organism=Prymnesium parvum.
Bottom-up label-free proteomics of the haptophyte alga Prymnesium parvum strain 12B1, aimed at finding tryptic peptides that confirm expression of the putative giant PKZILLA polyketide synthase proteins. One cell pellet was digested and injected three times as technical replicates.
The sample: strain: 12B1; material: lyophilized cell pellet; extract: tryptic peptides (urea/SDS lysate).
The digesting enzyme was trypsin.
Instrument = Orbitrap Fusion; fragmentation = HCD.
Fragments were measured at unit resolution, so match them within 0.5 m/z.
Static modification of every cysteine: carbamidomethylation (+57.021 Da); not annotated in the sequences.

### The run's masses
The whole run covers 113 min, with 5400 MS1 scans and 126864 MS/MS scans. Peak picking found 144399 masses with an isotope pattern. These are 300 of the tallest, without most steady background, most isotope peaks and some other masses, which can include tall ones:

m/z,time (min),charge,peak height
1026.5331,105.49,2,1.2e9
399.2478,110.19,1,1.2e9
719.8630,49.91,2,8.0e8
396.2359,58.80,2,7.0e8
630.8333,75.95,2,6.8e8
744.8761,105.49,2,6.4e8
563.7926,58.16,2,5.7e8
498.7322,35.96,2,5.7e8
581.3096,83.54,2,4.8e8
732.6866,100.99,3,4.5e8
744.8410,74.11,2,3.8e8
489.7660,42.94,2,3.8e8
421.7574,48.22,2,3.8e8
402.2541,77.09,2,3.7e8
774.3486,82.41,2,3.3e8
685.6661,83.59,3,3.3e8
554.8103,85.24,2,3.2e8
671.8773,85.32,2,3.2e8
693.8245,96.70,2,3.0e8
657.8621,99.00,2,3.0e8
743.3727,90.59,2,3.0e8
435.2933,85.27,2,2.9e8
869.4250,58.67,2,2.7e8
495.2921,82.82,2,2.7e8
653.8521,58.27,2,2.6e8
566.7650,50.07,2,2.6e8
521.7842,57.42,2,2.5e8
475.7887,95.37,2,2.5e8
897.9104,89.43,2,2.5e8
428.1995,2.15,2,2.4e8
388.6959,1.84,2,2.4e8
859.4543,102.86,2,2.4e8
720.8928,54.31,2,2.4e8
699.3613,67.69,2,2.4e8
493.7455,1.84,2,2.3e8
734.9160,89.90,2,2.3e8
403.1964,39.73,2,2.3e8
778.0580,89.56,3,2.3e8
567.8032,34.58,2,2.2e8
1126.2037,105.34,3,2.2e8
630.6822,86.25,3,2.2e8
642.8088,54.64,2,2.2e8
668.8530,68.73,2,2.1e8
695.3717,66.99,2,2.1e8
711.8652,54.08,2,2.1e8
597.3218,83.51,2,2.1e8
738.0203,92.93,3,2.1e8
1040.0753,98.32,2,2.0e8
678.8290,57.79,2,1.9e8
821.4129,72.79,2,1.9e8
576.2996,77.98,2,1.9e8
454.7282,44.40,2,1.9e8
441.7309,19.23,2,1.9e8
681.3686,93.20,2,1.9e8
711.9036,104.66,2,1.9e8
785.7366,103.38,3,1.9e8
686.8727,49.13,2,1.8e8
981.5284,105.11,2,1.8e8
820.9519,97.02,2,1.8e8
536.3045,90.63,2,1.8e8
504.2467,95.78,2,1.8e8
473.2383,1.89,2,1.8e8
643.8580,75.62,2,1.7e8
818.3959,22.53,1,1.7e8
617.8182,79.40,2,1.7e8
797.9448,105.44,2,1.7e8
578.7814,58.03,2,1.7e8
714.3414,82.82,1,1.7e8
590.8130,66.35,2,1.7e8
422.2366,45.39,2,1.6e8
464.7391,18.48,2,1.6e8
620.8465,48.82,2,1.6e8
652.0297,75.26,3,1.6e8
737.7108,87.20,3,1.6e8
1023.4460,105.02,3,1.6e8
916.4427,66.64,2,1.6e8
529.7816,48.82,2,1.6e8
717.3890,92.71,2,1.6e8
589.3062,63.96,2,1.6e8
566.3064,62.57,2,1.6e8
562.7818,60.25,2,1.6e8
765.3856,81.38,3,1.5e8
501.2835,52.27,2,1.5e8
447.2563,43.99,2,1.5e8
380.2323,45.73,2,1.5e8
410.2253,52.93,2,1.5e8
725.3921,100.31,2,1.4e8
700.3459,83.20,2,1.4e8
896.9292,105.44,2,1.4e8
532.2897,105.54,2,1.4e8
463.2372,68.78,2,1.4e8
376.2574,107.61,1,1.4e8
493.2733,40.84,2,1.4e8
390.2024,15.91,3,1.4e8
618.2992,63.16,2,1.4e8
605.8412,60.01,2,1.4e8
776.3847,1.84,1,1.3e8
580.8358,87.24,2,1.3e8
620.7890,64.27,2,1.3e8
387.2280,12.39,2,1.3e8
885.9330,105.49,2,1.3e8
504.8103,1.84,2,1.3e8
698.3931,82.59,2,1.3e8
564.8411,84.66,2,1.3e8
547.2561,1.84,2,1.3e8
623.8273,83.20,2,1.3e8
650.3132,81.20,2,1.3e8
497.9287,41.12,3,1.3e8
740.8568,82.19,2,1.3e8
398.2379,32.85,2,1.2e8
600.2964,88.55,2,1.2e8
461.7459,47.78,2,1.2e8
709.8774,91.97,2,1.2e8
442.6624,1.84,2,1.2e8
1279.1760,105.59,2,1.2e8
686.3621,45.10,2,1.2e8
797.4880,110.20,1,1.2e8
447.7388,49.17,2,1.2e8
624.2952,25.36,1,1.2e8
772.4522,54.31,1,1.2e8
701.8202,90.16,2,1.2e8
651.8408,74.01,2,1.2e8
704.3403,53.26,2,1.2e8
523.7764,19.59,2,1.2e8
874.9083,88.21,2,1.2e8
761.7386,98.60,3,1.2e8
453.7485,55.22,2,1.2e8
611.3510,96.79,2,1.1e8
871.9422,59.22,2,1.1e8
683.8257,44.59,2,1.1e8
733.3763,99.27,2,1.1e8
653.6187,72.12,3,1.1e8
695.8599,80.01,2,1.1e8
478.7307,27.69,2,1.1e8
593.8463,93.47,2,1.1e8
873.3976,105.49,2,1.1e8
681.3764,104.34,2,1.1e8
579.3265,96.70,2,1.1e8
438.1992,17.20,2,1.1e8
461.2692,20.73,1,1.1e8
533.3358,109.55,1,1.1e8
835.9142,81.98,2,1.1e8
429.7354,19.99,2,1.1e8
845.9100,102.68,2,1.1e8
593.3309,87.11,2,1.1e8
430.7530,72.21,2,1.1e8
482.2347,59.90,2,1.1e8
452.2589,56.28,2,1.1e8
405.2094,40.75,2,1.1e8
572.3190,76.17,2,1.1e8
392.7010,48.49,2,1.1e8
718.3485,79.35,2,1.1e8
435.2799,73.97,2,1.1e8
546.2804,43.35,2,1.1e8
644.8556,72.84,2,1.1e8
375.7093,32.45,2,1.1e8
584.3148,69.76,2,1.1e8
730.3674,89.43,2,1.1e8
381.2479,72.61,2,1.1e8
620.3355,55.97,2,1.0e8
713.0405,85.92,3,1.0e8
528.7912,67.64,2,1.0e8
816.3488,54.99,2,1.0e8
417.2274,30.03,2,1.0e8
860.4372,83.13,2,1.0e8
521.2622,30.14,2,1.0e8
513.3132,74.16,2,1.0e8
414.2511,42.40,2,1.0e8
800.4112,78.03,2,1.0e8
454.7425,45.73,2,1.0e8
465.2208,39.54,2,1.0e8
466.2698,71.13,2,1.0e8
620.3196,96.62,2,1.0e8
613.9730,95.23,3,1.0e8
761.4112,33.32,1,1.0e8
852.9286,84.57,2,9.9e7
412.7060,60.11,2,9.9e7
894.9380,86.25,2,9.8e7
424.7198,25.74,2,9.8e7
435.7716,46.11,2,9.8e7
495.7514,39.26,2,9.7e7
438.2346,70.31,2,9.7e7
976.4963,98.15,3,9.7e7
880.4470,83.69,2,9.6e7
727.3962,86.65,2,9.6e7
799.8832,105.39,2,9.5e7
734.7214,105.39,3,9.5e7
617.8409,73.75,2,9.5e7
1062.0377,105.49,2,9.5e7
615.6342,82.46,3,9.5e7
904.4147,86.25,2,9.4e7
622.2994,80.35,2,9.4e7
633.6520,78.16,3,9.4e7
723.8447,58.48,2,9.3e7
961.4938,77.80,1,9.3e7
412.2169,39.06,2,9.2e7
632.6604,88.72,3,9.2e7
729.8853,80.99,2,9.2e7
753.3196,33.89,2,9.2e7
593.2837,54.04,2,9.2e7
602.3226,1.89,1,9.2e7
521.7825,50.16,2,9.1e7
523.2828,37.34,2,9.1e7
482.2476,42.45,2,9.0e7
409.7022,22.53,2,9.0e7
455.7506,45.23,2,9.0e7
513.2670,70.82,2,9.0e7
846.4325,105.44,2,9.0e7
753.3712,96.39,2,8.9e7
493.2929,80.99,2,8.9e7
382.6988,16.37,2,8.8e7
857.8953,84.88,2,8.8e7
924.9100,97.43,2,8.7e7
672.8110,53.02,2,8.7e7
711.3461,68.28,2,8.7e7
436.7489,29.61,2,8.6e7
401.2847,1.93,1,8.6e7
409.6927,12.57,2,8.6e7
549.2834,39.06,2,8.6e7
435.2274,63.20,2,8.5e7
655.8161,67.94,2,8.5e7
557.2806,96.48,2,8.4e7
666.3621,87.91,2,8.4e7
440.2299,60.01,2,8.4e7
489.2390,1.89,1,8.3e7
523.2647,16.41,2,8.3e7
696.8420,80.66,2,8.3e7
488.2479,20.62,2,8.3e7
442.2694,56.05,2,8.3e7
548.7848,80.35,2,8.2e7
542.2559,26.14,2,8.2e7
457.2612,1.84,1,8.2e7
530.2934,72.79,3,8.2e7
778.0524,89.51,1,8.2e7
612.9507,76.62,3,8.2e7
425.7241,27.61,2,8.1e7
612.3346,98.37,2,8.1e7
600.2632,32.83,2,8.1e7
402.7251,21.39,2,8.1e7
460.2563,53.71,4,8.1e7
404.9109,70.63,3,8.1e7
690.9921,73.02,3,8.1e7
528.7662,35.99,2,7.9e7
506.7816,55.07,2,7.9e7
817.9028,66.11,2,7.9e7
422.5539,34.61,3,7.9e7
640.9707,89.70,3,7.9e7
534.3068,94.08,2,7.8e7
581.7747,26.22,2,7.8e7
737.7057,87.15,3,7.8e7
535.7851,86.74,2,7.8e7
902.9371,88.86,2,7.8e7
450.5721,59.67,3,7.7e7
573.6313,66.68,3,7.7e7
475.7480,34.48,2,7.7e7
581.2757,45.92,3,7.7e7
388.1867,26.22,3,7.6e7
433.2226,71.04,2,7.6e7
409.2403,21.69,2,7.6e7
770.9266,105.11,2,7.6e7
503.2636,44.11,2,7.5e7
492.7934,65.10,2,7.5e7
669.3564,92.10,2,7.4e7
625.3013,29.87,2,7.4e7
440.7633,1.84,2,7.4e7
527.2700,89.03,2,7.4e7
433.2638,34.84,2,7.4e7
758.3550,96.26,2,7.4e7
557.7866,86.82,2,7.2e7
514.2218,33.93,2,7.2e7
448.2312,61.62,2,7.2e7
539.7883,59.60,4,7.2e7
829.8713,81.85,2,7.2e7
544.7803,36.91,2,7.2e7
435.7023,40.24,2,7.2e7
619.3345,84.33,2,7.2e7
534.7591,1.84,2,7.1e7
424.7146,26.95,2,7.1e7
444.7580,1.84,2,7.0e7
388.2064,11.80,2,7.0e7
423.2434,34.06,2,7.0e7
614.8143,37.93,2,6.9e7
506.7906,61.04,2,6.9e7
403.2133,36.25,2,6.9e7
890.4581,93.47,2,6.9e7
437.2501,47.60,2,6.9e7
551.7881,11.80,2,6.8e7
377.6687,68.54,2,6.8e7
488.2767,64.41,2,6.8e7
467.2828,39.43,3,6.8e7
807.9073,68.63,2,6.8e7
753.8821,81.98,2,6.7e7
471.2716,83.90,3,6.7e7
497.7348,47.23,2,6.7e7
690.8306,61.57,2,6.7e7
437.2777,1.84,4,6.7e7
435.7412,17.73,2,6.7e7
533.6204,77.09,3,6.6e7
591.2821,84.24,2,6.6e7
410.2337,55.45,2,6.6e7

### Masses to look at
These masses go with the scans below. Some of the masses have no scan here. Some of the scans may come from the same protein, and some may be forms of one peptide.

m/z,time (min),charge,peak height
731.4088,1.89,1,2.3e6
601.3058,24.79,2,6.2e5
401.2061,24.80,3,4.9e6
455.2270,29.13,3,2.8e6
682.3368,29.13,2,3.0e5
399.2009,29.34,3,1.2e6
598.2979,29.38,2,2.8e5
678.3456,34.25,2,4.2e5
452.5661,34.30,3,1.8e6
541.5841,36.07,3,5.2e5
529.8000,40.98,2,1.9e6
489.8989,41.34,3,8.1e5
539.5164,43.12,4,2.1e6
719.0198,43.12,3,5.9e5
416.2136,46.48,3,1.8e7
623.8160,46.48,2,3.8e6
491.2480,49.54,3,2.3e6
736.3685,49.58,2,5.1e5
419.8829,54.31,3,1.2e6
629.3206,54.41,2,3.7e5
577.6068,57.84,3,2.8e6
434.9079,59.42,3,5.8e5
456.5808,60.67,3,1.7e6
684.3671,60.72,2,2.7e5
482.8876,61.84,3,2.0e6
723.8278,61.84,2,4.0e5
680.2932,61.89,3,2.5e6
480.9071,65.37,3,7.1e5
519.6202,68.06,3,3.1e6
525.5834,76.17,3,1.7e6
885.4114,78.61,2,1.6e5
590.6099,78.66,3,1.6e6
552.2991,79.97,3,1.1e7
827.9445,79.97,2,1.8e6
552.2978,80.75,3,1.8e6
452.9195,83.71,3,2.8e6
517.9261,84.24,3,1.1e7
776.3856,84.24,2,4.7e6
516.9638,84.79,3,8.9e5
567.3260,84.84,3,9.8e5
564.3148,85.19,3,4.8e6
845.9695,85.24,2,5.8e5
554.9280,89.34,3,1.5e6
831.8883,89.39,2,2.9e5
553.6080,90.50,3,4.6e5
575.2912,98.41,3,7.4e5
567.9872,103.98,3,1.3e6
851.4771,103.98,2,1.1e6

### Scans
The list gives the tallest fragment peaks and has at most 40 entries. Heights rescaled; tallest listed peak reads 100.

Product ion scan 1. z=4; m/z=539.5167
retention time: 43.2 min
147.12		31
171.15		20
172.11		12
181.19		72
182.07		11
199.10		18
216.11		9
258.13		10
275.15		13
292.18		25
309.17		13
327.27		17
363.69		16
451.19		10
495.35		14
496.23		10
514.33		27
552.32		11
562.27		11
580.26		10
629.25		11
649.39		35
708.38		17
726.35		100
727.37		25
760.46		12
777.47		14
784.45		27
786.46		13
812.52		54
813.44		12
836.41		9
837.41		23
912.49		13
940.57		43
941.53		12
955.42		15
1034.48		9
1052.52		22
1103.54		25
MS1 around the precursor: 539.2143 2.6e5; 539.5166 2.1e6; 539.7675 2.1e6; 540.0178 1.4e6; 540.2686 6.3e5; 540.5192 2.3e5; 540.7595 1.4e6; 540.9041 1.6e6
Peaks accounted for: 147.12 y1 +K; 514.33 y4 +HTE; 629.25 y5 +D; 726.35 y6 +P; 363.69 y6++; 955.42 y8 +TQ; 1052.52 y9 +P; 292.18 b2 +YQ; 786.46 b7; 1103.54 b10 +PGY; 552.32 b10++; 708.38 y6-H2O; 836.41 y7-H2O; 837.41 y7-NH3; 1034.48 y9-H2O; 760.46 y14-H2O++; 275.15 b2-NH3; 812.52 b15-H2O++; 258.13 y2-H2O or y4++; 940.57 b17++ or b9; 727.37 y6 M+1
Proposed sequence: YQGIRPAPGYPTQPDHTEK
Assignment confidence: 99%
Source protein: methionine synthase (AB1Y20_000608, A0AB34K906)

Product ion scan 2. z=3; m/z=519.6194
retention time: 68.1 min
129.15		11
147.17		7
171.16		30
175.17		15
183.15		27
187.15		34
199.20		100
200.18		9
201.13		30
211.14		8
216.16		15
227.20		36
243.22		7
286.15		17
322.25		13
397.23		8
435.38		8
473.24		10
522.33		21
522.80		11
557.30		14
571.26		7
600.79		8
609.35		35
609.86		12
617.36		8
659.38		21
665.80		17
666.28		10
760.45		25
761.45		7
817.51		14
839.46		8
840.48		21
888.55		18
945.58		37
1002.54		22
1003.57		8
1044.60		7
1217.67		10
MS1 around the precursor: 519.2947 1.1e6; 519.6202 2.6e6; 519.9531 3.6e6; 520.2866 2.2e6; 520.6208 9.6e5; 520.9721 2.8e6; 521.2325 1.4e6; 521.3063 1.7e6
Peaks accounted for: 175.17 y1 +R; 322.25 y2 +F; 435.38 y3 +I; 522.33 y4 +S; 659.38 y5 +H; 760.45 y6 +T; 888.55 y7 +Q; 1002.54 y8 +N; 1217.67 y10 +SQ; 609.35 y10++; 665.80 y11++ +I; 227.20 b2 +IL; 199.20 a2; 600.79 y10-NH3++ or y10-H2O++; 761.45 y6 M+1; 1003.57 y8 M+1
Proposed sequence: ILISQNQTHSIFR
Assignment confidence: 99%
Source protein: G protein-coupled receptor kinase (AB1Y20_007147, A0AB34IWA1)

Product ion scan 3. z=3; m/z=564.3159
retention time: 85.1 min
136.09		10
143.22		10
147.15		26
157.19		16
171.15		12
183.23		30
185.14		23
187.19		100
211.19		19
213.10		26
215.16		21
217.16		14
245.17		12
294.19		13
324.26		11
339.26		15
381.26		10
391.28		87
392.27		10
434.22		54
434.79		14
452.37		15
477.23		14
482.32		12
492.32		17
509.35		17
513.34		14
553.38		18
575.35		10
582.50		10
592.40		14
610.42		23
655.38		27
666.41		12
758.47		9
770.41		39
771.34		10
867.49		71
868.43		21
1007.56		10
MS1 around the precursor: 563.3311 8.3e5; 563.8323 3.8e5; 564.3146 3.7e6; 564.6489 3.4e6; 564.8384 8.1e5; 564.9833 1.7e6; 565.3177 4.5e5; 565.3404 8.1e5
Peaks accounted for: 147.15 y1 +K; 294.19 y2 +F; 391.28 y3 +P; 492.32 y4 +T; 655.38 y5 +Y; 770.41 y6 +D; 867.49 y7 +P; 434.22 y7++; 513.34 y9++ +GT; 215.16 b2 +TI; 553.38 b5 +KPI; 1007.56 y9-H2O; 452.37 b9-H2O++; 187.19 a2; 136.09 immonium Y; 392.27 y3 M+1; 771.34 y6 M+1; 868.43 y7 M+1
Proposed sequence: TIKPILGTPDYTPFK
Assignment confidence: 99%
Source protein: ornithine carbamoyltransferase (AB1Y20_003734, A0AB34J7E8)

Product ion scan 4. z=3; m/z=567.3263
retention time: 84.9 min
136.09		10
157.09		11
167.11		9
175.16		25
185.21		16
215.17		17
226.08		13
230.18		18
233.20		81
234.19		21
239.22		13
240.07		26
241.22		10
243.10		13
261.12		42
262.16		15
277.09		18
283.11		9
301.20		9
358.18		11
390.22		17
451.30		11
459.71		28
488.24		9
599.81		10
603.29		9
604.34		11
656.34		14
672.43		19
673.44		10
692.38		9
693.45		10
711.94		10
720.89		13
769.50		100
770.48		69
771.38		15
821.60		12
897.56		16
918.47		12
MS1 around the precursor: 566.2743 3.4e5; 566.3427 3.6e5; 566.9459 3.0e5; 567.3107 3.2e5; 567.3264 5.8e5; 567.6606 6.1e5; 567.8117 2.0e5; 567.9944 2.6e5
Peaks accounted for: 175.16 y1 +R; 488.24 y4 +SIL; 672.43 y6 +PS; 769.50 y7 +P; 897.56 y8 +K; 720.89 y13++; 261.12 b2 +LF; 390.22 b3 +E; 157.09 y1-H2O; 233.20 a2; 673.44 y6 M+1
Proposed sequence: LFELATQKPPSSILR
Assignment confidence: 99%
Source protein: EF-hand domain-containing protein (AB1Y20_010388, A0AB34IRC2)

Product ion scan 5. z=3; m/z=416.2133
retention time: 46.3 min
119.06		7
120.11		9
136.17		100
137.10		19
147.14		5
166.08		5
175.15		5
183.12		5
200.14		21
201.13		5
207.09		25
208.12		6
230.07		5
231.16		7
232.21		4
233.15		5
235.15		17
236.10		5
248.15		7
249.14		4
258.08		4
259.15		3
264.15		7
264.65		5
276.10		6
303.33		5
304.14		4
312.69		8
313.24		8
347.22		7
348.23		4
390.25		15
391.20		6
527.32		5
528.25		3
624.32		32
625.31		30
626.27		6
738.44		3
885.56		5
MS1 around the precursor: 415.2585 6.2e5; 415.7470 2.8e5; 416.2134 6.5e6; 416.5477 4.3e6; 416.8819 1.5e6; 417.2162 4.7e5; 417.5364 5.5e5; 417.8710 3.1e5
Peaks accounted for: 175.15 y1 +R; 390.25 y4 +SAG; 527.32 y5 +H; 264.15 y5++; 624.32 y6 +P; 235.15 b2 +YA; 207.09 a2; 120.11 immonium F; 136.17 immonium Y
Proposed sequence: YAQFIPHSAGR
Assignment confidence: 99%
Source protein: Small ribosomal subunit protein uS7 domain-containing protein (AB1Y20_010443, A0AB34IPS4)

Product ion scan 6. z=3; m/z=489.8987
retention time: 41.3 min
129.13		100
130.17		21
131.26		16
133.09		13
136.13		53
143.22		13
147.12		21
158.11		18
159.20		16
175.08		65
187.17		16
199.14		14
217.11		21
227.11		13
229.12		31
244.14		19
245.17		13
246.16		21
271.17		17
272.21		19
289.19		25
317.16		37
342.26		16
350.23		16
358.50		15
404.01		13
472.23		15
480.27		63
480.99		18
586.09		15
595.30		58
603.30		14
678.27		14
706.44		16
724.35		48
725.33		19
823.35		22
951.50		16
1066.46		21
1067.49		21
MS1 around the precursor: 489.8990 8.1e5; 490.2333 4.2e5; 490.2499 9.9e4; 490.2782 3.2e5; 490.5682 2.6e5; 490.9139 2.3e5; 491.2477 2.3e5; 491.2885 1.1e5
Peaks accounted for: 175.08 y1 +R; 246.16 y2 +A; 317.16 y3 +A; 480.27 y4 +Y; 595.30 y5 +D; 724.35 y6 +E; 823.35 y7 +V; 951.50 y8 +Q; 1066.46 y9 +D; 678.27 y11++ +CK; 158.11 y1-NH3; 229.12 y2-NH3; 136.13 immonium Y; 725.33 y6 M+1
Proposed sequence: ICKDQVEDYAAR
Assignment confidence: 99%
Source protein: methionine synthase (AB1Y20_000608, A0AB34K906)

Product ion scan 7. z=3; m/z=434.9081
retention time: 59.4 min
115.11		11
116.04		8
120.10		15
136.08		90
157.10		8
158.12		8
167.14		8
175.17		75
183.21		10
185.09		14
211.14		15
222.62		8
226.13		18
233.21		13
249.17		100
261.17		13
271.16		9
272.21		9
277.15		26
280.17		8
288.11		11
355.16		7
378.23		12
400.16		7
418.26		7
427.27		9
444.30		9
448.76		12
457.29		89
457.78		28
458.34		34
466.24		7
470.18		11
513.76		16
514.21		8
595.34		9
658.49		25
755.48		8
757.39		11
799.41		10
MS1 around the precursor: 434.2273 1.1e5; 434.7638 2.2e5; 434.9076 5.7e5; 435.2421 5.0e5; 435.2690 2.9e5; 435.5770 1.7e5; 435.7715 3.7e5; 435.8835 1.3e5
Peaks accounted for: 175.17 y1 +R; 444.30 y3 +LR; 222.62 y3++; 280.17 y4++ +D; 457.29 y7++ +PQE; 513.76 y8++ +I; 595.34 y9++ +Y; 277.15 b2 +IY; 157.10 y1-H2O; 427.27 y3-NH3; 249.17 a2; 136.08 immonium Y
Proposed sequence: IYIPQEDLRR
Assignment confidence: 99%
Source protein: 15-cis-phytoene synthase (PSY, A0A2D2AGZ5)

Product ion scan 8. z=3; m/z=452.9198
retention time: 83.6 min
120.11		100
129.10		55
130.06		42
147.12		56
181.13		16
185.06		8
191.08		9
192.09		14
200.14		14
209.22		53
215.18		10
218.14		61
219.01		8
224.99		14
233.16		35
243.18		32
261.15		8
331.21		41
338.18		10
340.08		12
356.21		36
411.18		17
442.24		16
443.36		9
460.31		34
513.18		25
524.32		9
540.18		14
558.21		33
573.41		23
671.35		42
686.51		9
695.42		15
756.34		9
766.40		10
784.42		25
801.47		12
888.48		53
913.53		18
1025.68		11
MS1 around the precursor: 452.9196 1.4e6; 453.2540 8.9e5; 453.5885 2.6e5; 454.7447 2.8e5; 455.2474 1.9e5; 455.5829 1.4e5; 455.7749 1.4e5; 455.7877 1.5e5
Peaks accounted for: 147.12 y1 +K; 218.14 y2 +A; 331.21 y3 +L; 460.31 y4 +E; 573.41 y5 +L; 686.51 y6 +I; 801.47 y7 +D; 888.48 y8 +S; 1025.68 y9 +H; 513.18 y9++; 261.15 b2 +LF; 671.35 b6; 784.42 b7 +I; 129.10 y1-H2O; 200.14 y2-H2O; 442.24 y4-H2O; 243.18 b2-H2O; 766.40 b7-H2O; 233.16 a2; 120.11 immonium F
Proposed sequence: LFAHSDILELAK
Assignment confidence: 99%
Source protein: ornithine carbamoyltransferase (AB1Y20_003734, A0AB34J7E8)

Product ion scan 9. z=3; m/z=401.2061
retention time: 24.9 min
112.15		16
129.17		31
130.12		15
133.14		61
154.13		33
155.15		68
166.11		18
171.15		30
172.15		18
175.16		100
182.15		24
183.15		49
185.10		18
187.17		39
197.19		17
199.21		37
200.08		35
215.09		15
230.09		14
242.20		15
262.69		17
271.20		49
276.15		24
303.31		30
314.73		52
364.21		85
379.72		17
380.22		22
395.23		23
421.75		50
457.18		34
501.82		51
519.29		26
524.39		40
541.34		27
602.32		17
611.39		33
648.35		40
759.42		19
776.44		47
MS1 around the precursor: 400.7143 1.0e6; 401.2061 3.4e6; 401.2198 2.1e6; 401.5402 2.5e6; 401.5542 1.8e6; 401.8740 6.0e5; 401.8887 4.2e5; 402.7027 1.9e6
Peaks accounted for: 175.16 y1 +R; 166.11 y2++ +R; 541.34 y4 +PI; 271.20 y4++; 314.73 y5++ +S; 364.21 y6++ +V; 421.75 y7++ +D; 501.82 y8++ +C; 379.72 b7++; 182.15 b2-H2O; 457.18 b4-H2O; 395.23 prec-H2O+++
Proposed sequence: QACDVSPIRR
Assignment confidence: 99%
Source protein: Small ribosomal subunit protein uS7 domain-containing protein (AB1Y20_010443, A0AB34IPS4)

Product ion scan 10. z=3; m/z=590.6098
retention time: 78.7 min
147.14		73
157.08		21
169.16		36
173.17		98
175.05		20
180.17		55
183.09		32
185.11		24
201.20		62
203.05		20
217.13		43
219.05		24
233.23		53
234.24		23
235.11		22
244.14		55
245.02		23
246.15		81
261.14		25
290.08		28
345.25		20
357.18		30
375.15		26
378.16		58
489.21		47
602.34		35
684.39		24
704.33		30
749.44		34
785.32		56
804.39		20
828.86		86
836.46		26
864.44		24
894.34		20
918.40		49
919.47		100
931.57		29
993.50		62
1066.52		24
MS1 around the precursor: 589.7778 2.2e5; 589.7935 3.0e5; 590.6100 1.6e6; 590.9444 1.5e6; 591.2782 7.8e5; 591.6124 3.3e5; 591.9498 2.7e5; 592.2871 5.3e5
Peaks accounted for: 147.14 y1 +K; 246.15 y2 +V; 489.21 y4 +NE; 602.34 y5 +L; 749.44 y6 +F; 864.44 y7 +D; 993.50 y8 +E; 684.39 y11++ +MDK; 785.32 y13++ +SD; 828.86 y14++ +S; 201.20 b2 +LS; 183.09 b2-H2O; 173.17 a2; 375.15 y3 or a4
Proposed sequence: LSSDMDKEDFLNEVK
Assignment confidence: 99%
Source protein: Calmodulin (AB1Y20_019248, A0AB34JUG6)

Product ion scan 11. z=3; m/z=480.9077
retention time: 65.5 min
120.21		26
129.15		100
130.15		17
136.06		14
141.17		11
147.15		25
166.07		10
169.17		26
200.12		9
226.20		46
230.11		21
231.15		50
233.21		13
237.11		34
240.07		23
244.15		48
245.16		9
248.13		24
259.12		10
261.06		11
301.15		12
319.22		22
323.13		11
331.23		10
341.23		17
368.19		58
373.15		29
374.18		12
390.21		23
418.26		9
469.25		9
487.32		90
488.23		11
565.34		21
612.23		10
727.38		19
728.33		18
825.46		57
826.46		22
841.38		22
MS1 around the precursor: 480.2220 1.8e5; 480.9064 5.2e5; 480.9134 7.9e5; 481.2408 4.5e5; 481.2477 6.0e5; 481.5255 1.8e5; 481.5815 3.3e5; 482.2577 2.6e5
Peaks accounted for: 147.15 y1 +K; 244.15 y2 +P; 331.23 y3 +S; 418.26 y4 +S; 565.34 y5 +F; 825.46 y7 +PY; 129.15 y1-H2O; 226.20 y2-H2O; 259.12 b2-NH3; 373.15 b3-H2O; 248.13 a2; 120.21 immonium F; 136.06 immonium Y; 826.46 y7 M+1
Proposed sequence: QFDPKPYFSSPK
Assignment confidence: 99%
Source protein: 3-oxoacyl-[acyl-carrier-protein] synthase (AB1Y20_011575, A0AB34IGA7)

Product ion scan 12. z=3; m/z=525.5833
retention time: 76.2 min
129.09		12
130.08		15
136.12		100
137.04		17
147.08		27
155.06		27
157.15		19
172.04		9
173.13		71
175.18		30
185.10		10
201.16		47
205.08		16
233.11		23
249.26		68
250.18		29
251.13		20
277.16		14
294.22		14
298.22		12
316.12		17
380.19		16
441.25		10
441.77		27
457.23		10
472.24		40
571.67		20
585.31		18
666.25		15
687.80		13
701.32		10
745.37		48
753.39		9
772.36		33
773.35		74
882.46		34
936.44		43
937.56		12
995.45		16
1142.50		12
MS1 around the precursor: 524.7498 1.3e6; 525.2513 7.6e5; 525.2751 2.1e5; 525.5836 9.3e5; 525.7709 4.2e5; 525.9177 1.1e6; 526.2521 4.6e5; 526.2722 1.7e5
Peaks accounted for: 175.18 y1 +R; 472.24 y4 +PAE; 585.31 y5 +L; 745.37 y6 +C; 882.46 y7 +H; 441.77 y7++; 995.45 y8 +L; 1142.50 y9 +F; 571.67 y9++; 687.80 y11++ +TM; 201.16 b2 +AE; 701.32 b12++; 157.15 y1-H2O; 173.13 a2
Proposed sequence: AETMFLHCLPAER
Assignment confidence: 99%
Source protein: ornithine carbamoyltransferase (AB1Y20_003734, A0AB34J7E8)

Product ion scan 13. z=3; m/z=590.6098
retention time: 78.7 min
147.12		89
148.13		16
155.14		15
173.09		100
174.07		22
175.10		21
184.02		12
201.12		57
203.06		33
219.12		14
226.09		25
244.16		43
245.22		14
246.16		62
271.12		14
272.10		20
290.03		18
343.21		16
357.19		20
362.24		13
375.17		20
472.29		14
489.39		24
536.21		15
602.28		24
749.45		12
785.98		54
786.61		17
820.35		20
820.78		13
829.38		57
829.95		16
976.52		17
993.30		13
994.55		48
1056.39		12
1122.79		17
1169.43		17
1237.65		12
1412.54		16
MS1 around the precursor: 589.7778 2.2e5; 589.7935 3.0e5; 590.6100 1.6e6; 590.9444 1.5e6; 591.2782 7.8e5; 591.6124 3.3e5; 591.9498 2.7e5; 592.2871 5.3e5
Same precursor as scan 10 and at about the same time. Recurring here: scan 10's b2, y1, y2, y4, y5 and y6.
Peaks accounted for: 147.12 y1 +K; 246.16 y2 +V; 375.17 y3 +E; 489.39 y4 +N; 602.28 y5 +L; 749.45 y6 +F; 201.12 b2 +LS; 357.19 y3-H2O; 472.29 y4-NH3; 271.12 b3-NH3; 173.09 a2; 820.35 y14-NH3++ or y14-H2O++
Proposed sequence: LSSDMDKEDFLNEVK
Assignment confidence: 99%
Source protein: Calmodulin (AB1Y20_019248, A0AB34JUG6)

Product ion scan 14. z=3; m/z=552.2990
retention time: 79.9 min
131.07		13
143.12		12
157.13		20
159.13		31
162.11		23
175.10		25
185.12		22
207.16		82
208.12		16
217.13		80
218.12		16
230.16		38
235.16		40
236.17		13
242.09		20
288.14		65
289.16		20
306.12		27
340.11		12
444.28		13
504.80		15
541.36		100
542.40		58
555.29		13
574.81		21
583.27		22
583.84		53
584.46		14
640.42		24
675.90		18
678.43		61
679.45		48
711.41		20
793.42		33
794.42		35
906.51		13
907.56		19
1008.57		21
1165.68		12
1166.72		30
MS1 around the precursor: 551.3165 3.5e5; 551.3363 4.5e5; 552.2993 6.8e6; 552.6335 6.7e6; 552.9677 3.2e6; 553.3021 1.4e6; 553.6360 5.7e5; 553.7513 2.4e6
Peaks accounted for: 175.10 y1 +R; 288.14 y2 +L; 444.28 y4 +GV; 541.36 y5 +P; 678.43 y6 +H; 793.42 y7 +D; 906.51 y8 +L; 555.29 y10++ +TT; 1165.68 y11 +G; 583.27 y11++; 235.16 b2 +FS; 306.12 b3 +A; 157.13 y1-H2O; 217.13 b2-H2O; 207.16 a2; 574.81 y11-NH3++ or y11-H2O++
Proposed sequence: FSAALGTTLDHPGVLR
Assignment confidence: 99%
Source protein: Redoxin domain-containing protein (AB1Y20_023304, A0AB34JEZ0)

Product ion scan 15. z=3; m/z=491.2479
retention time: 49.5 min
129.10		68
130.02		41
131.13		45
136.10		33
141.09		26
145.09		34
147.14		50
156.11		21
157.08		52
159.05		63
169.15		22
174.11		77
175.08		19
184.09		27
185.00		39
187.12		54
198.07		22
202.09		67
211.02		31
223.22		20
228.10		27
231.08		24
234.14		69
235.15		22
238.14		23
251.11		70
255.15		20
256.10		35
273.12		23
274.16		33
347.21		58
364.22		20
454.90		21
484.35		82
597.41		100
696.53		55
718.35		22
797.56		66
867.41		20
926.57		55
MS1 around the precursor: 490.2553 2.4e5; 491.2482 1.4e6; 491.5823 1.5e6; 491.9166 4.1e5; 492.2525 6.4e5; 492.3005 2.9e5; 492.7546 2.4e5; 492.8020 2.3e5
Peaks accounted for: 147.14 y1 +K; 234.14 y2 +S; 347.21 y3 +L; 484.35 y4 +H; 597.41 y5 +L; 696.53 y6 +V; 797.56 y7 +T; 926.57 y8 +E; 202.09 b2 +NS; 273.12 b3 +A; 129.10 y1-H2O; 454.90 y8-H2O++; 184.09 b2-H2O; 255.15 b3-H2O; 256.10 b3-NH3; 174.11 a2
Proposed sequence: NSASGEETVLHLSK
Assignment confidence: 99%
Source protein: eRF1/Pelota-like N-terminal domain-containing protein (AB1Y20_017421, A0AB34JM44)

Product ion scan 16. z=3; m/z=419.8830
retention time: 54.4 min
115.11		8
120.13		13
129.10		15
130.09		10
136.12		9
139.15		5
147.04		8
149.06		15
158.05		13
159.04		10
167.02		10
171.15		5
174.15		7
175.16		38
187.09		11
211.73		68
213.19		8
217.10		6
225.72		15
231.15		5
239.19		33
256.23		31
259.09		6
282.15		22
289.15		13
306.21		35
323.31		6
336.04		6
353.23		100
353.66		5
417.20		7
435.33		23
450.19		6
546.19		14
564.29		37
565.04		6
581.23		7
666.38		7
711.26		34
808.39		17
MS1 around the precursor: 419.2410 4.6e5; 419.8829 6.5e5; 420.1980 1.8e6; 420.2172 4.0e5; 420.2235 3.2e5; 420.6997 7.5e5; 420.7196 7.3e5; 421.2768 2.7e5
Peaks accounted for: 175.16 y1 +R; 306.21 y2 +M; 435.33 y3 +E; 564.29 y4 +E; 711.26 y5 +F; 808.39 y6 +P; 256.23 b2 +VR; 353.23 b3 +P; 450.19 b4 +P; 225.72 b4++; 158.05 y1-NH3; 289.15 y2-NH3; 417.20 y3-H2O; 546.19 y4-H2O; 239.19 b2-NH3; 120.13 immonium F
Proposed sequence: VRPPPFEEMR
Assignment confidence: 99%
Source protein: methionine synthase (AB1Y20_000608, A0AB34K906)

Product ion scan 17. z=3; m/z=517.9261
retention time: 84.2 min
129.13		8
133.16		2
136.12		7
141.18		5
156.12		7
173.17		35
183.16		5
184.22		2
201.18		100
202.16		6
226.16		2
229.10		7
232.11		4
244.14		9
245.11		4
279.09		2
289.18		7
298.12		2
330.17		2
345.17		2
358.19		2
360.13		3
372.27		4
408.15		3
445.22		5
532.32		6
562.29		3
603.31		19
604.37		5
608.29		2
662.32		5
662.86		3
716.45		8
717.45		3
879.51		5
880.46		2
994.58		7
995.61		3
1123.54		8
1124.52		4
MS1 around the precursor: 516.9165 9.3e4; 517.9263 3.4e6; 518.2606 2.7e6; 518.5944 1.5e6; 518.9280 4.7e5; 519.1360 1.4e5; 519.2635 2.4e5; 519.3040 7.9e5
Peaks accounted for: 244.14 y2 +PK; 372.27 y3 +K; 532.32 y4 +C; 603.31 y5 +A; 716.45 y6 +I; 879.51 y7 +Y; 994.58 y8 +D; 1123.54 y9 +E; 562.29 y9++; 662.32 y11++ +SL; 229.10 b2 +DI; 129.13 y1-H2O; 226.16 y2-H2O; 298.12 b3-H2O; 201.18 a2; 136.12 immonium Y; 604.37 y5 M+1; 717.45 y6 M+1; 880.46 y7 M+1; 995.61 y8 M+1; 1124.52 y9 M+1
Proposed sequence: DISLEDYIACKPK
Assignment confidence: 99%
Source protein: Small ribosomal subunit protein uS7 domain-containing protein (AB1Y20_010443, A0AB34IPS4)

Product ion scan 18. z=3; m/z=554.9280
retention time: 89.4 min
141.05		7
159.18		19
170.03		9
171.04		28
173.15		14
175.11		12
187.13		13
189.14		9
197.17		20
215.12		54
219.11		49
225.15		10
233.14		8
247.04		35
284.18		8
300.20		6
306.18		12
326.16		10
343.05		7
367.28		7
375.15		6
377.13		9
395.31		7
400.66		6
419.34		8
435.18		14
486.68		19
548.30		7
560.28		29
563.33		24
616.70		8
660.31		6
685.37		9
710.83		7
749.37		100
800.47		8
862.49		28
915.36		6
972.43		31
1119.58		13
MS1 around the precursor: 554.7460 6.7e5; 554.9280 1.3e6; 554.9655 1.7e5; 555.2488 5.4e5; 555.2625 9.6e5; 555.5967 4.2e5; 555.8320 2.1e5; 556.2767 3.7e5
Peaks accounted for: 175.11 y1 +R; 306.18 y2 +M; 419.34 y3 +L; 548.30 y4 +E; 685.37 y5 +H; 343.05 y5++; 800.47 y6 +D; 400.66 y6++; 915.36 y7 +D; 972.43 y8 +G; 486.68 y8++; 1119.58 y9 +F; 560.28 y9++; 616.70 y10++ +L; 660.31 y11++ +S; 710.83 y12++ +T; 225.15 b2-H2O; 326.16 b3-H2O; 215.12 a2
Proposed sequence: EITSLFGDDHELMR
Assignment confidence: 99%
Source protein: Calmodulin (AB1Y20_019248, A0AB34JUG6)

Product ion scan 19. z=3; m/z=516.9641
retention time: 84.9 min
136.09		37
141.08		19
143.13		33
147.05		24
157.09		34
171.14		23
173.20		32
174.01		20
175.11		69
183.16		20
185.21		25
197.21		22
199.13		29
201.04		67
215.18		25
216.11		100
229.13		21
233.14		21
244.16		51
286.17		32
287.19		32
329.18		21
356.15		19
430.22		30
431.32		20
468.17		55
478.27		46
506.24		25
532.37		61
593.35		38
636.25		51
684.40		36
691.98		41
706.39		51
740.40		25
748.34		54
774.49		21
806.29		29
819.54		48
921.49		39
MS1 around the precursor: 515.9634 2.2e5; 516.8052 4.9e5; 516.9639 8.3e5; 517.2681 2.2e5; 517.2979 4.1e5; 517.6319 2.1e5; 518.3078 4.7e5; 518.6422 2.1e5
Peaks accounted for: no assignments
Proposed sequence: unidentified

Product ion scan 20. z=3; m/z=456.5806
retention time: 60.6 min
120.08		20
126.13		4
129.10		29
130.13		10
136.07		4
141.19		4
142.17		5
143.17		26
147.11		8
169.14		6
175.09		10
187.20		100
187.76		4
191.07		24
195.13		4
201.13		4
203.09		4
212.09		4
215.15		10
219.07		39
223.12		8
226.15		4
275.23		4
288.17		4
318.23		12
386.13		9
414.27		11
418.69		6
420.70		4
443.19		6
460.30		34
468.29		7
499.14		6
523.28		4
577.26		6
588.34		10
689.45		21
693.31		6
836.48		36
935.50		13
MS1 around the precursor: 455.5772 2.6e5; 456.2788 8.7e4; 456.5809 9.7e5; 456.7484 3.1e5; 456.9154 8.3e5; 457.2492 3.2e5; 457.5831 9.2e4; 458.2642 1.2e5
Peaks accounted for: 175.09 y1 +R; 460.30 y4 +PST; 588.34 y5 +K; 689.45 y6 +T; 836.48 y7 +F; 418.69 y7++; 935.50 y8 +V; 468.29 y8++; 577.26 y10++ +SM; 215.15 b2 +TL; 443.19 y4-NH3; 187.20 a2; 120.08 immonium F
Proposed sequence: TLSMVFTKPSTR
Assignment confidence: 99%
Source protein: ornithine carbamoyltransferase (AB1Y20_003734, A0AB34J7E8)

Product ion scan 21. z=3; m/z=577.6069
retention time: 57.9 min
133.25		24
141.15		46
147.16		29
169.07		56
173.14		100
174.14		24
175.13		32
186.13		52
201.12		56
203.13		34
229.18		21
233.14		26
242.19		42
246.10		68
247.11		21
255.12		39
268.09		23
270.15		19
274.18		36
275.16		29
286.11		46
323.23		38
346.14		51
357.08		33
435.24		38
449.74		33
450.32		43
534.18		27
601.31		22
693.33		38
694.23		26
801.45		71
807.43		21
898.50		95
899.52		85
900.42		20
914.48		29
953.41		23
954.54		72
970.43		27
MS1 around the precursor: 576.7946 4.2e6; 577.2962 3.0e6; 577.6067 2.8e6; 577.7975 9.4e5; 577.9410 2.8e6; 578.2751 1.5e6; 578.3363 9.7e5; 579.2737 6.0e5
Peaks accounted for: 147.16 y1 +K; 233.14 y4++ +VFA; 601.31 y5 +H; 801.45 y7 +AE; 898.50 y8 +P; 449.74 y8++; 693.33 y13++; 186.13 b2 +AN; 346.14 b3 +C; 169.07 b2-NH3
Proposed sequence: ANCIDSTAPAEHVFAK
Assignment confidence: 90%
Source protein: rRNA 2'-O-methyltransferase fibrillarin (AB1Y20_006430, A0AB34J2Q3)

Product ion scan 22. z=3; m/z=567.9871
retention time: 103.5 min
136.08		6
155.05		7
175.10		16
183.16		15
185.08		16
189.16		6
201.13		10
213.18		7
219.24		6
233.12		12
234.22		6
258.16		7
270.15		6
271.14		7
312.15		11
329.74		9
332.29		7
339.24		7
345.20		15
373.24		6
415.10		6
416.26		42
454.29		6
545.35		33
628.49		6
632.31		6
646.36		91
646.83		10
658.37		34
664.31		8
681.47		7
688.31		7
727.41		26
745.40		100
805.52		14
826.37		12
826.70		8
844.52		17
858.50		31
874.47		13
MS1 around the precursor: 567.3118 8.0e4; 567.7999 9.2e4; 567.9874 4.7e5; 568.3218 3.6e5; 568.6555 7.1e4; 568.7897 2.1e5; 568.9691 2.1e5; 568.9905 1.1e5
Peaks accounted for: 175.10 y1 +R; 345.20 y3 +GI; 416.26 y4 +A; 545.35 y5 +E; 646.36 y6 +T; 858.50 y8 +IV; 185.08 b2 +LA; 332.29 b3 +M[+15.9949]; 688.31 b7; 844.52 b9 +GV; 270.15 y2-H2O; 271.14 y2-NH3; 826.37 b9-H2O; 727.41 y7-H2O or b8-H2O; 745.40 y7 or b8
Proposed sequence: LAM[+15.9949]AATLGVIVTEAGIR
Assignment confidence: 99%
Source protein: Uncharacterized protein (AB1Y20_011271, A0AB34IPY8)

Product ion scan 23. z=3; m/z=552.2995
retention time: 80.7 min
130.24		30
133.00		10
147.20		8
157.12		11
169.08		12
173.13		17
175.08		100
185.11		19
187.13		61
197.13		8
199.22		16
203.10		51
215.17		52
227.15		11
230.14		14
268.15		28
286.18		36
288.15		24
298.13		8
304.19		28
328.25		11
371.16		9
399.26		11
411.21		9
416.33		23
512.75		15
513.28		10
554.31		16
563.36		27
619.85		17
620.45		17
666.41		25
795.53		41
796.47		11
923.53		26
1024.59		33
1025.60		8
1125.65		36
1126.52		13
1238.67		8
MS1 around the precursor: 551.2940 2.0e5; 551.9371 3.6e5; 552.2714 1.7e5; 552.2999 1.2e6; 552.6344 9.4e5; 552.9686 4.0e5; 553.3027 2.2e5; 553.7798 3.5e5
Peaks accounted for: 288.15 y2 +LR; 416.33 y3 +Q; 666.41 y5 +LH; 795.53 y6 +E; 923.53 y7 +Q; 1024.59 y8 +T; 512.75 y8++; 1125.65 y9 +T; 563.36 y9++; 1238.67 y10 +L; 619.85 y10++; 203.10 b2 +MA; 304.19 b3 +T; 157.12 y1-H2O; 554.31 y9-H2O++; 185.11 b2-H2O; 286.18 b3-H2O; 175.08 y1 or a2; 399.26 b4-H2O or y3-NH3; 796.47 y6 M+1; 1025.60 y8 M+1; 1126.52 y9 M+1
Proposed sequence: MATLLTTQELHQLR
Assignment confidence: 99%
Source protein: Calmodulin (AB1Y20_019248, A0AB34JUG6)

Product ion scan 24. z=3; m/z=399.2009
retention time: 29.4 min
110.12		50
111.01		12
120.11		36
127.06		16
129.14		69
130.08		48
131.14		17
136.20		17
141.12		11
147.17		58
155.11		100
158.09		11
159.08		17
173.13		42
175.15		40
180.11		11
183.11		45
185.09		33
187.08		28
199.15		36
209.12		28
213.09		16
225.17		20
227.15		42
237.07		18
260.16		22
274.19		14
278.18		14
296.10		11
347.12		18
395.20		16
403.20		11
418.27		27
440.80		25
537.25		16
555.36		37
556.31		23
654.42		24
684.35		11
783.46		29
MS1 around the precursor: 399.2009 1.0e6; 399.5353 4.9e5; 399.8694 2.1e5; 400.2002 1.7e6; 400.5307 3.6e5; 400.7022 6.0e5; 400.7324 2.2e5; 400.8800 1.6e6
Peaks accounted for: 147.17 y1 +K; 260.16 y2 +L; 347.12 y3 +S; 418.27 y4 +A; 555.36 y5 +H; 278.18 y5++; 654.42 y6 +V; 783.46 y7 +E; 440.80 y8++ +P; 129.14 y1-H2O; 183.11 b2-H2O; 395.20 b4-H2O; 173.13 a2; 110.12 immonium H
Proposed sequence: EADPEVHASLK
Assignment confidence: 99%
Source protein: Uncharacterized protein (AB1Y20_013583, A0AB34IFI7)

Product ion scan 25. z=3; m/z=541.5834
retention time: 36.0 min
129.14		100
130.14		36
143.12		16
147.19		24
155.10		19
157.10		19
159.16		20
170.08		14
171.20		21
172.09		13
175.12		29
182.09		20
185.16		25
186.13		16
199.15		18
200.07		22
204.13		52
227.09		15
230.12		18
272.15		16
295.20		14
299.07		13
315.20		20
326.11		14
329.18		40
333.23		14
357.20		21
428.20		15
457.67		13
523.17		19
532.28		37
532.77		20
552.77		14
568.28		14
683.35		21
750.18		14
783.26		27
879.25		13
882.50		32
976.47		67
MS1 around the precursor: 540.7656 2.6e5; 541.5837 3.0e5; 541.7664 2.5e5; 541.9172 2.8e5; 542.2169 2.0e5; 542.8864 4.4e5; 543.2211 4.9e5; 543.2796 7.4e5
Peaks accounted for: 147.19 y1 +K; 204.13 y2 +G; 333.23 y3 +E; 750.18 y6 +CWA; 879.25 y7 +E; 976.47 y8 +P; 552.77 y9++ +K; 129.14 y1-H2O; 199.15 b2-NH3; 428.20 b8-H2O++; 159.16 immonium W
Proposed sequence: QSTTTKPECWAEGK
Assignment confidence: 99%
Source protein: Uncharacterized protein (AB1Y20_013583, A0AB34IFI7)

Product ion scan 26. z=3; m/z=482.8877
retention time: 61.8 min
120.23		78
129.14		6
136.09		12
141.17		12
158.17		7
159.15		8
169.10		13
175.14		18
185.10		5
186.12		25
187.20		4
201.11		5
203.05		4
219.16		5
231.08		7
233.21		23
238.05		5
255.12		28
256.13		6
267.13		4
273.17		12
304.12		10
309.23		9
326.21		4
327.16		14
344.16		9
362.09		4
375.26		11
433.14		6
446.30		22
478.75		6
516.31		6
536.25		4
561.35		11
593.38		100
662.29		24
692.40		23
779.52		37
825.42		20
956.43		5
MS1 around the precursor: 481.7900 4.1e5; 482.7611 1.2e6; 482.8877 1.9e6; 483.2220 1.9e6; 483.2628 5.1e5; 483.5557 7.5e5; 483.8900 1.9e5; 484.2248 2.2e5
Peaks accounted for: 175.14 y1 +R; 304.12 y2 +E; 433.14 y3 +E; 561.35 y4 +K; 662.29 y5 +T; 825.42 y6 +Y; 956.43 y7 +M; 478.75 y7++; 536.25 y8++ +D; 593.38 y9++ +D; 158.17 y1-NH3; 233.21 a2; 120.23 immonium F; 136.09 immonium Y
Proposed sequence: FLDDMYTKEER
Assignment confidence: 99%
Source protein: aspartate-semialdehyde dehydrogenase (AB1Y20_021501, A0AB34JIF0)

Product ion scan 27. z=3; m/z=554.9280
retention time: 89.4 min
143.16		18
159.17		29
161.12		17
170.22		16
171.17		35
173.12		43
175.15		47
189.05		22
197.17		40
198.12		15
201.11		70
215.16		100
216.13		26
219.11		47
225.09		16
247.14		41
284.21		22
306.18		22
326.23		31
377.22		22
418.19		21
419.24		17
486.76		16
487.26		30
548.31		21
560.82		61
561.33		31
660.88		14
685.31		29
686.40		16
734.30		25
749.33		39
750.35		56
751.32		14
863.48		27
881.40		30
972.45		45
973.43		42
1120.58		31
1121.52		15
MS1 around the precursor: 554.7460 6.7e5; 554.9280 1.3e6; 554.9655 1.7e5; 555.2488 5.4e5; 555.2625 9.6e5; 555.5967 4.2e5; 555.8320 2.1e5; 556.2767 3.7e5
Same precursor as scan 18 and at about the same time. The peaks in common include scan 18's y1, y2, y4, y5, y8 and y8++.
Peaks accounted for: 175.15 y1 +R; 306.18 y2 +M; 548.31 y4 +EL; 685.31 y5 +H; 972.45 y8 +GDD; 486.76 y8++; 863.48 b8; 225.09 b2-H2O; 326.23 b3-H2O; 215.16 a2; 686.40 y5 M+1
Proposed sequence: EITSLFGDDHELMR
Assignment confidence: 99%
Source protein: Calmodulin (AB1Y20_019248, A0AB34JUG6)

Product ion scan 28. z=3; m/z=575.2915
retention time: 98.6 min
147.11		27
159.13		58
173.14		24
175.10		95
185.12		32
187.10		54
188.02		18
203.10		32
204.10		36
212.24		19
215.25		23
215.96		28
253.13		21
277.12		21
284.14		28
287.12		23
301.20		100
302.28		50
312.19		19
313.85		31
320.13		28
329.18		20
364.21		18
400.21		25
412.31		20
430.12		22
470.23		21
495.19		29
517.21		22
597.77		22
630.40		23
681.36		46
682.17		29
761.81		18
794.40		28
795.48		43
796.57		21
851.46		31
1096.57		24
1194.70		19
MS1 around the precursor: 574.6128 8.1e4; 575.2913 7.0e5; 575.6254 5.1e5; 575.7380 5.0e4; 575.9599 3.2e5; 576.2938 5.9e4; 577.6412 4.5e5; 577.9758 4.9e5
Peaks accounted for: 147.11 y1 +K; 204.10 y2 +G; 301.20 y3 +P; 430.12 y4 +E; 795.48 y7 +DHL; 597.77 y11++; 470.23 y13+++ +TL; 761.81 y14++ +N; 203.10 b2 +MA; 159.13 b3++ +N; 630.40 b6 +TLV; 187.10 y2-NH3; 284.14 y3-NH3; 412.31 y4-H2O; 185.12 b2-H2O; 175.10 a2; 796.57 y7 M+1
Proposed sequence: MANTLVDAIDHLEPGK
Assignment confidence: 99%
Source protein: Uncharacterized protein (AB1Y20_013583, A0AB34IFI7)

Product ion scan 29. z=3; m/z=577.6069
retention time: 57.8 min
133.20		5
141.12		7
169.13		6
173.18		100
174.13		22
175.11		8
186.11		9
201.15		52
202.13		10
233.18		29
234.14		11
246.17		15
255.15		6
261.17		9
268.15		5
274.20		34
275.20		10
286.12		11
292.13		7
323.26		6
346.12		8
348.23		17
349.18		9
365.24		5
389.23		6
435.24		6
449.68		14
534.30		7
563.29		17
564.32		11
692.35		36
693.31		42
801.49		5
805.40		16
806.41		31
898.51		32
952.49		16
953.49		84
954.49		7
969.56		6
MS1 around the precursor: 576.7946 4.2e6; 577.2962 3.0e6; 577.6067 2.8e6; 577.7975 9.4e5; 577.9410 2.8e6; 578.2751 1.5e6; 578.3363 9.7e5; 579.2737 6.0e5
The same precursor as scan 21 and at about the same time. Shared peaks include scan 21's b2, b3, y7, y8, y8++ and y13++.
Peaks accounted for: 365.24 y3 +FAK; 801.49 y7; 898.51 y8 +P; 449.68 y8++; 969.56 y9 +A; 693.31 y13++; 186.11 b2 +AN; 346.12 b3 +C; 201.15 y2-NH3; 348.23 y3-NH3; 952.49 y9-NH3; 169.13 b2-NH3
Proposed sequence: ANCIDSTAPAEHVFAK
Assignment confidence: 90%
Source protein: rRNA 2'-O-methyltransferase fibrillarin (AB1Y20_006430, A0AB34J2Q3)

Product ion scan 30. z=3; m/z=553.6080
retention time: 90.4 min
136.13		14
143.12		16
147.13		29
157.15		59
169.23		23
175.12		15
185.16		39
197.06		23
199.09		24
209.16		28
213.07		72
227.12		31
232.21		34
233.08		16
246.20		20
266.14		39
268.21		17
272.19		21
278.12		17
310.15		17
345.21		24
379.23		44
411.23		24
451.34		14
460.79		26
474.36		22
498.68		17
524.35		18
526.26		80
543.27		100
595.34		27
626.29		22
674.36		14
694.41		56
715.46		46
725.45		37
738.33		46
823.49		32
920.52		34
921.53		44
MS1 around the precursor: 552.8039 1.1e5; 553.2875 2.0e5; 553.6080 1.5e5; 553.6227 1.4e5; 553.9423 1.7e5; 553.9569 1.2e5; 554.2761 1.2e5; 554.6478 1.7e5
Peaks accounted for: 175.12 y1 +R; 232.21 y2 +G; 543.27 y5 +PVD; 272.19 y5++; 674.36 y6 +M; 626.29 b5; 725.45 b6 +V; 157.15 y1-H2O; 451.34 a4; 136.13 immonium Y
Proposed sequence: MPIHFVPYMPVDGR
Assignment confidence: 99%
Source protein: AMP-dependent synthetase/ligase domain-containing protein (AB1Y20_014023, A0AB34IH04)

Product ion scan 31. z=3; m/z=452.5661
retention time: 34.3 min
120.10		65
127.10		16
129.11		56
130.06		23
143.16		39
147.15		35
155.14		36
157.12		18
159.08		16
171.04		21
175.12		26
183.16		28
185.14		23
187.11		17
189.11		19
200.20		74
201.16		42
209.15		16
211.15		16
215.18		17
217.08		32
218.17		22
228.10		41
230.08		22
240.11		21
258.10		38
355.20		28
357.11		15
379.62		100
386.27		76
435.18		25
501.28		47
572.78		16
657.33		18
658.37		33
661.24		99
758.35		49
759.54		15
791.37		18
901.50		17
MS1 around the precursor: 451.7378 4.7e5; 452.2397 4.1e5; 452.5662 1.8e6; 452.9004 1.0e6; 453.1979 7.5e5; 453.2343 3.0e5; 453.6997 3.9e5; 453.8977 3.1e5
Peaks accounted for: 147.15 y1 +K; 218.17 y2 +A; 355.20 y3 +H; 657.33 y7; 758.35 y8 +T; 379.62 y8++; 228.10 b2 +NL; 357.11 b3 +E; 501.28 b10++; 129.11 y1-H2O; 211.15 b2-NH3; 200.20 a2 or y2-H2O; 759.54 y8 M+1
Proposed sequence: NLEQLTGSSAHAK
Assignment confidence: 99%
Source protein: Uncharacterized protein (AB1Y20_013583, A0AB34IFI7)

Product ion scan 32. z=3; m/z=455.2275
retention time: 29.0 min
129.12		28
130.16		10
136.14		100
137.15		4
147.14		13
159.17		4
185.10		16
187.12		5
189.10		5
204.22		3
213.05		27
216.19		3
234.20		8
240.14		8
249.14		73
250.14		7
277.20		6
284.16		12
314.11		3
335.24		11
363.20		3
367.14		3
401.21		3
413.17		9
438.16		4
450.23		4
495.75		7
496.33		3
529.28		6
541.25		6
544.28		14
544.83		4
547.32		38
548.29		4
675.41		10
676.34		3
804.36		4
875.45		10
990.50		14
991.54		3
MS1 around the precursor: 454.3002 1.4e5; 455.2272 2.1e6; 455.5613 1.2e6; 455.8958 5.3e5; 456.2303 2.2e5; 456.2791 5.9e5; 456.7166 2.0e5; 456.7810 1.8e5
Peaks accounted for: 147.14 y1 +K; 234.20 y2 +S; 335.24 y3 +T; 450.23 y4 +D; 547.32 y5 +P; 675.41 y6 +K; 804.36 y7 +E; 875.45 y8 +A; 990.50 y9 +D; 495.75 y9++; 544.28 y10++ +P; 277.20 b2 +YI; 129.12 y1-H2O; 216.19 y2-H2O; 529.28 y5-H2O; 249.14 a2; 136.14 immonium Y; 548.29 y5 M+1; 676.34 y6 M+1; 991.54 y9 M+1
Proposed sequence: YIPDAEKPDTSK
Assignment confidence: 99%
Source protein: L-type lectin-like domain-containing protein (AB1Y20_006791, A0AB34J1P1)

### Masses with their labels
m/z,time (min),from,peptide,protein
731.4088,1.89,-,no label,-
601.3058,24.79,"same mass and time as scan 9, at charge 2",QACDVSPIRR,Small ribosomal subunit protein uS7 domain-containing protein (A0AB34IPS4)
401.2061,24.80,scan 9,QACDVSPIRR,Small ribosomal subunit protein uS7 domain-containing protein (A0AB34IPS4)
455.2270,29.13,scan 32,YIPDAEKPDTSK,L-type lectin-like domain-containing protein (A0AB34J1P1)
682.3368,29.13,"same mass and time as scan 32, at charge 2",YIPDAEKPDTSK,L-type lectin-like domain-containing protein (A0AB34J1P1)
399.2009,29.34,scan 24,EADPEVHASLK,Uncharacterized protein (A0AB34IFI7)
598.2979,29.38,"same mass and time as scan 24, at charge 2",EADPEVHASLK,Uncharacterized protein (A0AB34IFI7)
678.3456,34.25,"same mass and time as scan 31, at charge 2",NLEQLTGSSAHAK,Uncharacterized protein (A0AB34IFI7)
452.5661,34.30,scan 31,NLEQLTGSSAHAK,Uncharacterized protein (A0AB34IFI7)
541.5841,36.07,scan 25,QSTTTKPECWAEGK,Uncharacterized protein (A0AB34IFI7)
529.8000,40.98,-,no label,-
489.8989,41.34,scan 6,ICKDQVEDYAAR,methionine synthase (A0AB34K906)
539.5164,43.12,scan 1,YQGIRPAPGYPTQPDHTEK,methionine synthase (A0AB34K906)
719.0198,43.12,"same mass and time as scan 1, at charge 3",YQGIRPAPGYPTQPDHTEK,methionine synthase (A0AB34K906)
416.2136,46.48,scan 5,YAQFIPHSAGR,Small ribosomal subunit protein uS7 domain-containing protein (A0AB34IPS4)
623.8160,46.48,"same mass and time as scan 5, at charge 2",YAQFIPHSAGR,Small ribosomal subunit protein uS7 domain-containing protein (A0AB34IPS4)
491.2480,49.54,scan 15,NSASGEETVLHLSK,eRF1/Pelota-like N-terminal domain-containing protein (A0AB34JM44)
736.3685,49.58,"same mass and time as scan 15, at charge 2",NSASGEETVLHLSK,eRF1/Pelota-like N-terminal domain-containing protein (A0AB34JM44)
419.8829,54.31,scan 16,VRPPPFEEMR,methionine synthase (A0AB34K906)
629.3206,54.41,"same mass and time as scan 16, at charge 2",VRPPPFEEMR,methionine synthase (A0AB34K906)
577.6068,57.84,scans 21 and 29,ANCIDSTAPAEHVFAK,rRNA 2'-O-methyltransferase fibrillarin (A0AB34J2Q3)
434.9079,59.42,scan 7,IYIPQEDLRR,PSY
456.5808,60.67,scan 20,TLSMVFTKPSTR,ornithine carbamoyltransferase (A0AB34J7E8)
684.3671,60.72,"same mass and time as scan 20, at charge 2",TLSMVFTKPSTR,ornithine carbamoyltransferase (A0AB34J7E8)
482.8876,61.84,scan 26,FLDDMYTKEER,aspartate-semialdehyde dehydrogenase (A0AB34JIF0)
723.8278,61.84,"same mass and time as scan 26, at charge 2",FLDDMYTKEER,aspartate-semialdehyde dehydrogenase (A0AB34JIF0)
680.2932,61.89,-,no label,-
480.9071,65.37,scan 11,QFDPKPYFSSPK,3-oxoacyl-[acyl-carrier-protein] synthase (A0AB34IGA7)
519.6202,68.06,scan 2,ILISQNQTHSIFR,G protein-coupled receptor kinase (A0AB34IWA1)
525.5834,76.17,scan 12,AETMFLHCLPAER,ornithine carbamoyltransferase (A0AB34J7E8)
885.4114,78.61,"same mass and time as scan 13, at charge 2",LSSDMDKEDFLNEVK,Calmodulin (A0AB34JUG6)
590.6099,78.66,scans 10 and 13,LSSDMDKEDFLNEVK,Calmodulin (A0AB34JUG6)
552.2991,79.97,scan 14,FSAALGTTLDHPGVLR,Redoxin domain-containing protein (A0AB34JEZ0)
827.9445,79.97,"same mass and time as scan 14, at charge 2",FSAALGTTLDHPGVLR,Redoxin domain-containing protein (A0AB34JEZ0)
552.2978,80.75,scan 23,MATLLTTQELHQLR,Calmodulin (A0AB34JUG6)
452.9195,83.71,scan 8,LFAHSDILELAK,ornithine carbamoyltransferase (A0AB34J7E8)
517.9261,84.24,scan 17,DISLEDYIACKPK,Small ribosomal subunit protein uS7 domain-containing protein (A0AB34IPS4)
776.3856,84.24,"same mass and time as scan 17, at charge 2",DISLEDYIACKPK,Small ribosomal subunit protein uS7 domain-containing protein (A0AB34IPS4)
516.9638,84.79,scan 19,no label,-
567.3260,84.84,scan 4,LFELATQKPPSSILR,EF-hand domain-containing protein (A0AB34IRC2)
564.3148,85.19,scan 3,TIKPILGTPDYTPFK,ornithine carbamoyltransferase (A0AB34J7E8)
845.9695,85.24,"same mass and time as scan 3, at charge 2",TIKPILGTPDYTPFK,ornithine carbamoyltransferase (A0AB34J7E8)
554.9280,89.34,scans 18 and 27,EITSLFGDDHELMR,Calmodulin (A0AB34JUG6)
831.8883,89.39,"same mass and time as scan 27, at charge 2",EITSLFGDDHELMR,Calmodulin (A0AB34JUG6)
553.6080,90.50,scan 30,MPIHFVPYMPVDGR,AMP-dependent synthetase/ligase domain-containing protein (A0AB34IH04)
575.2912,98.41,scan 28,MANTLVDAIDHLEPGK,Uncharacterized protein (A0AB34IFI7)
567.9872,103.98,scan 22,LAM[+15.9949]AATLGVIVTEAGIR,Uncharacterized protein (A0AB34IPY8)
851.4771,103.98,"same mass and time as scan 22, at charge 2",LAM[+15.9949]AATLGVIVTEAGIR,Uncharacterized protein (A0AB34IPY8)

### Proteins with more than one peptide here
- Scans 1, 6 and 16: 3 peptides of methionine synthase (AB1Y20_000608, A0AB34K906). These scans cover residues 418-427, 1243-1261 and 1308-1319 of its 1341 residues.
- Scans 3, 8, 12 and 20: 4 peptides of ornithine carbamoyltransferase (AB1Y20_003734, A0AB34J7E8). These scans cover residues 60-74, 77-88, 137-148 and 289-301 of its 341 residues.
- Scans 5, 9 and 17: 3 peptides of Small ribosomal subunit protein uS7 domain-containing protein (AB1Y20_010443, A0AB34IPS4). These scans cover residues 23-46 and 128-137 of its 195 residues.
- Scans 10, 13, 18, 23 and 27: 3 peptides of Calmodulin (AB1Y20_019248, A0AB34JUG6). These scans cover residues 61-75, 318-331 and 424-437 of its 499 residues.
- Scans 24, 25, 28 and 31: 4 peptides of Uncharacterized protein (AB1Y20_013583, A0AB34IFI7). These scans cover residues 2547-2559, 4020-4035, 4151-4161 and 5085-5098 of its 5756 residues.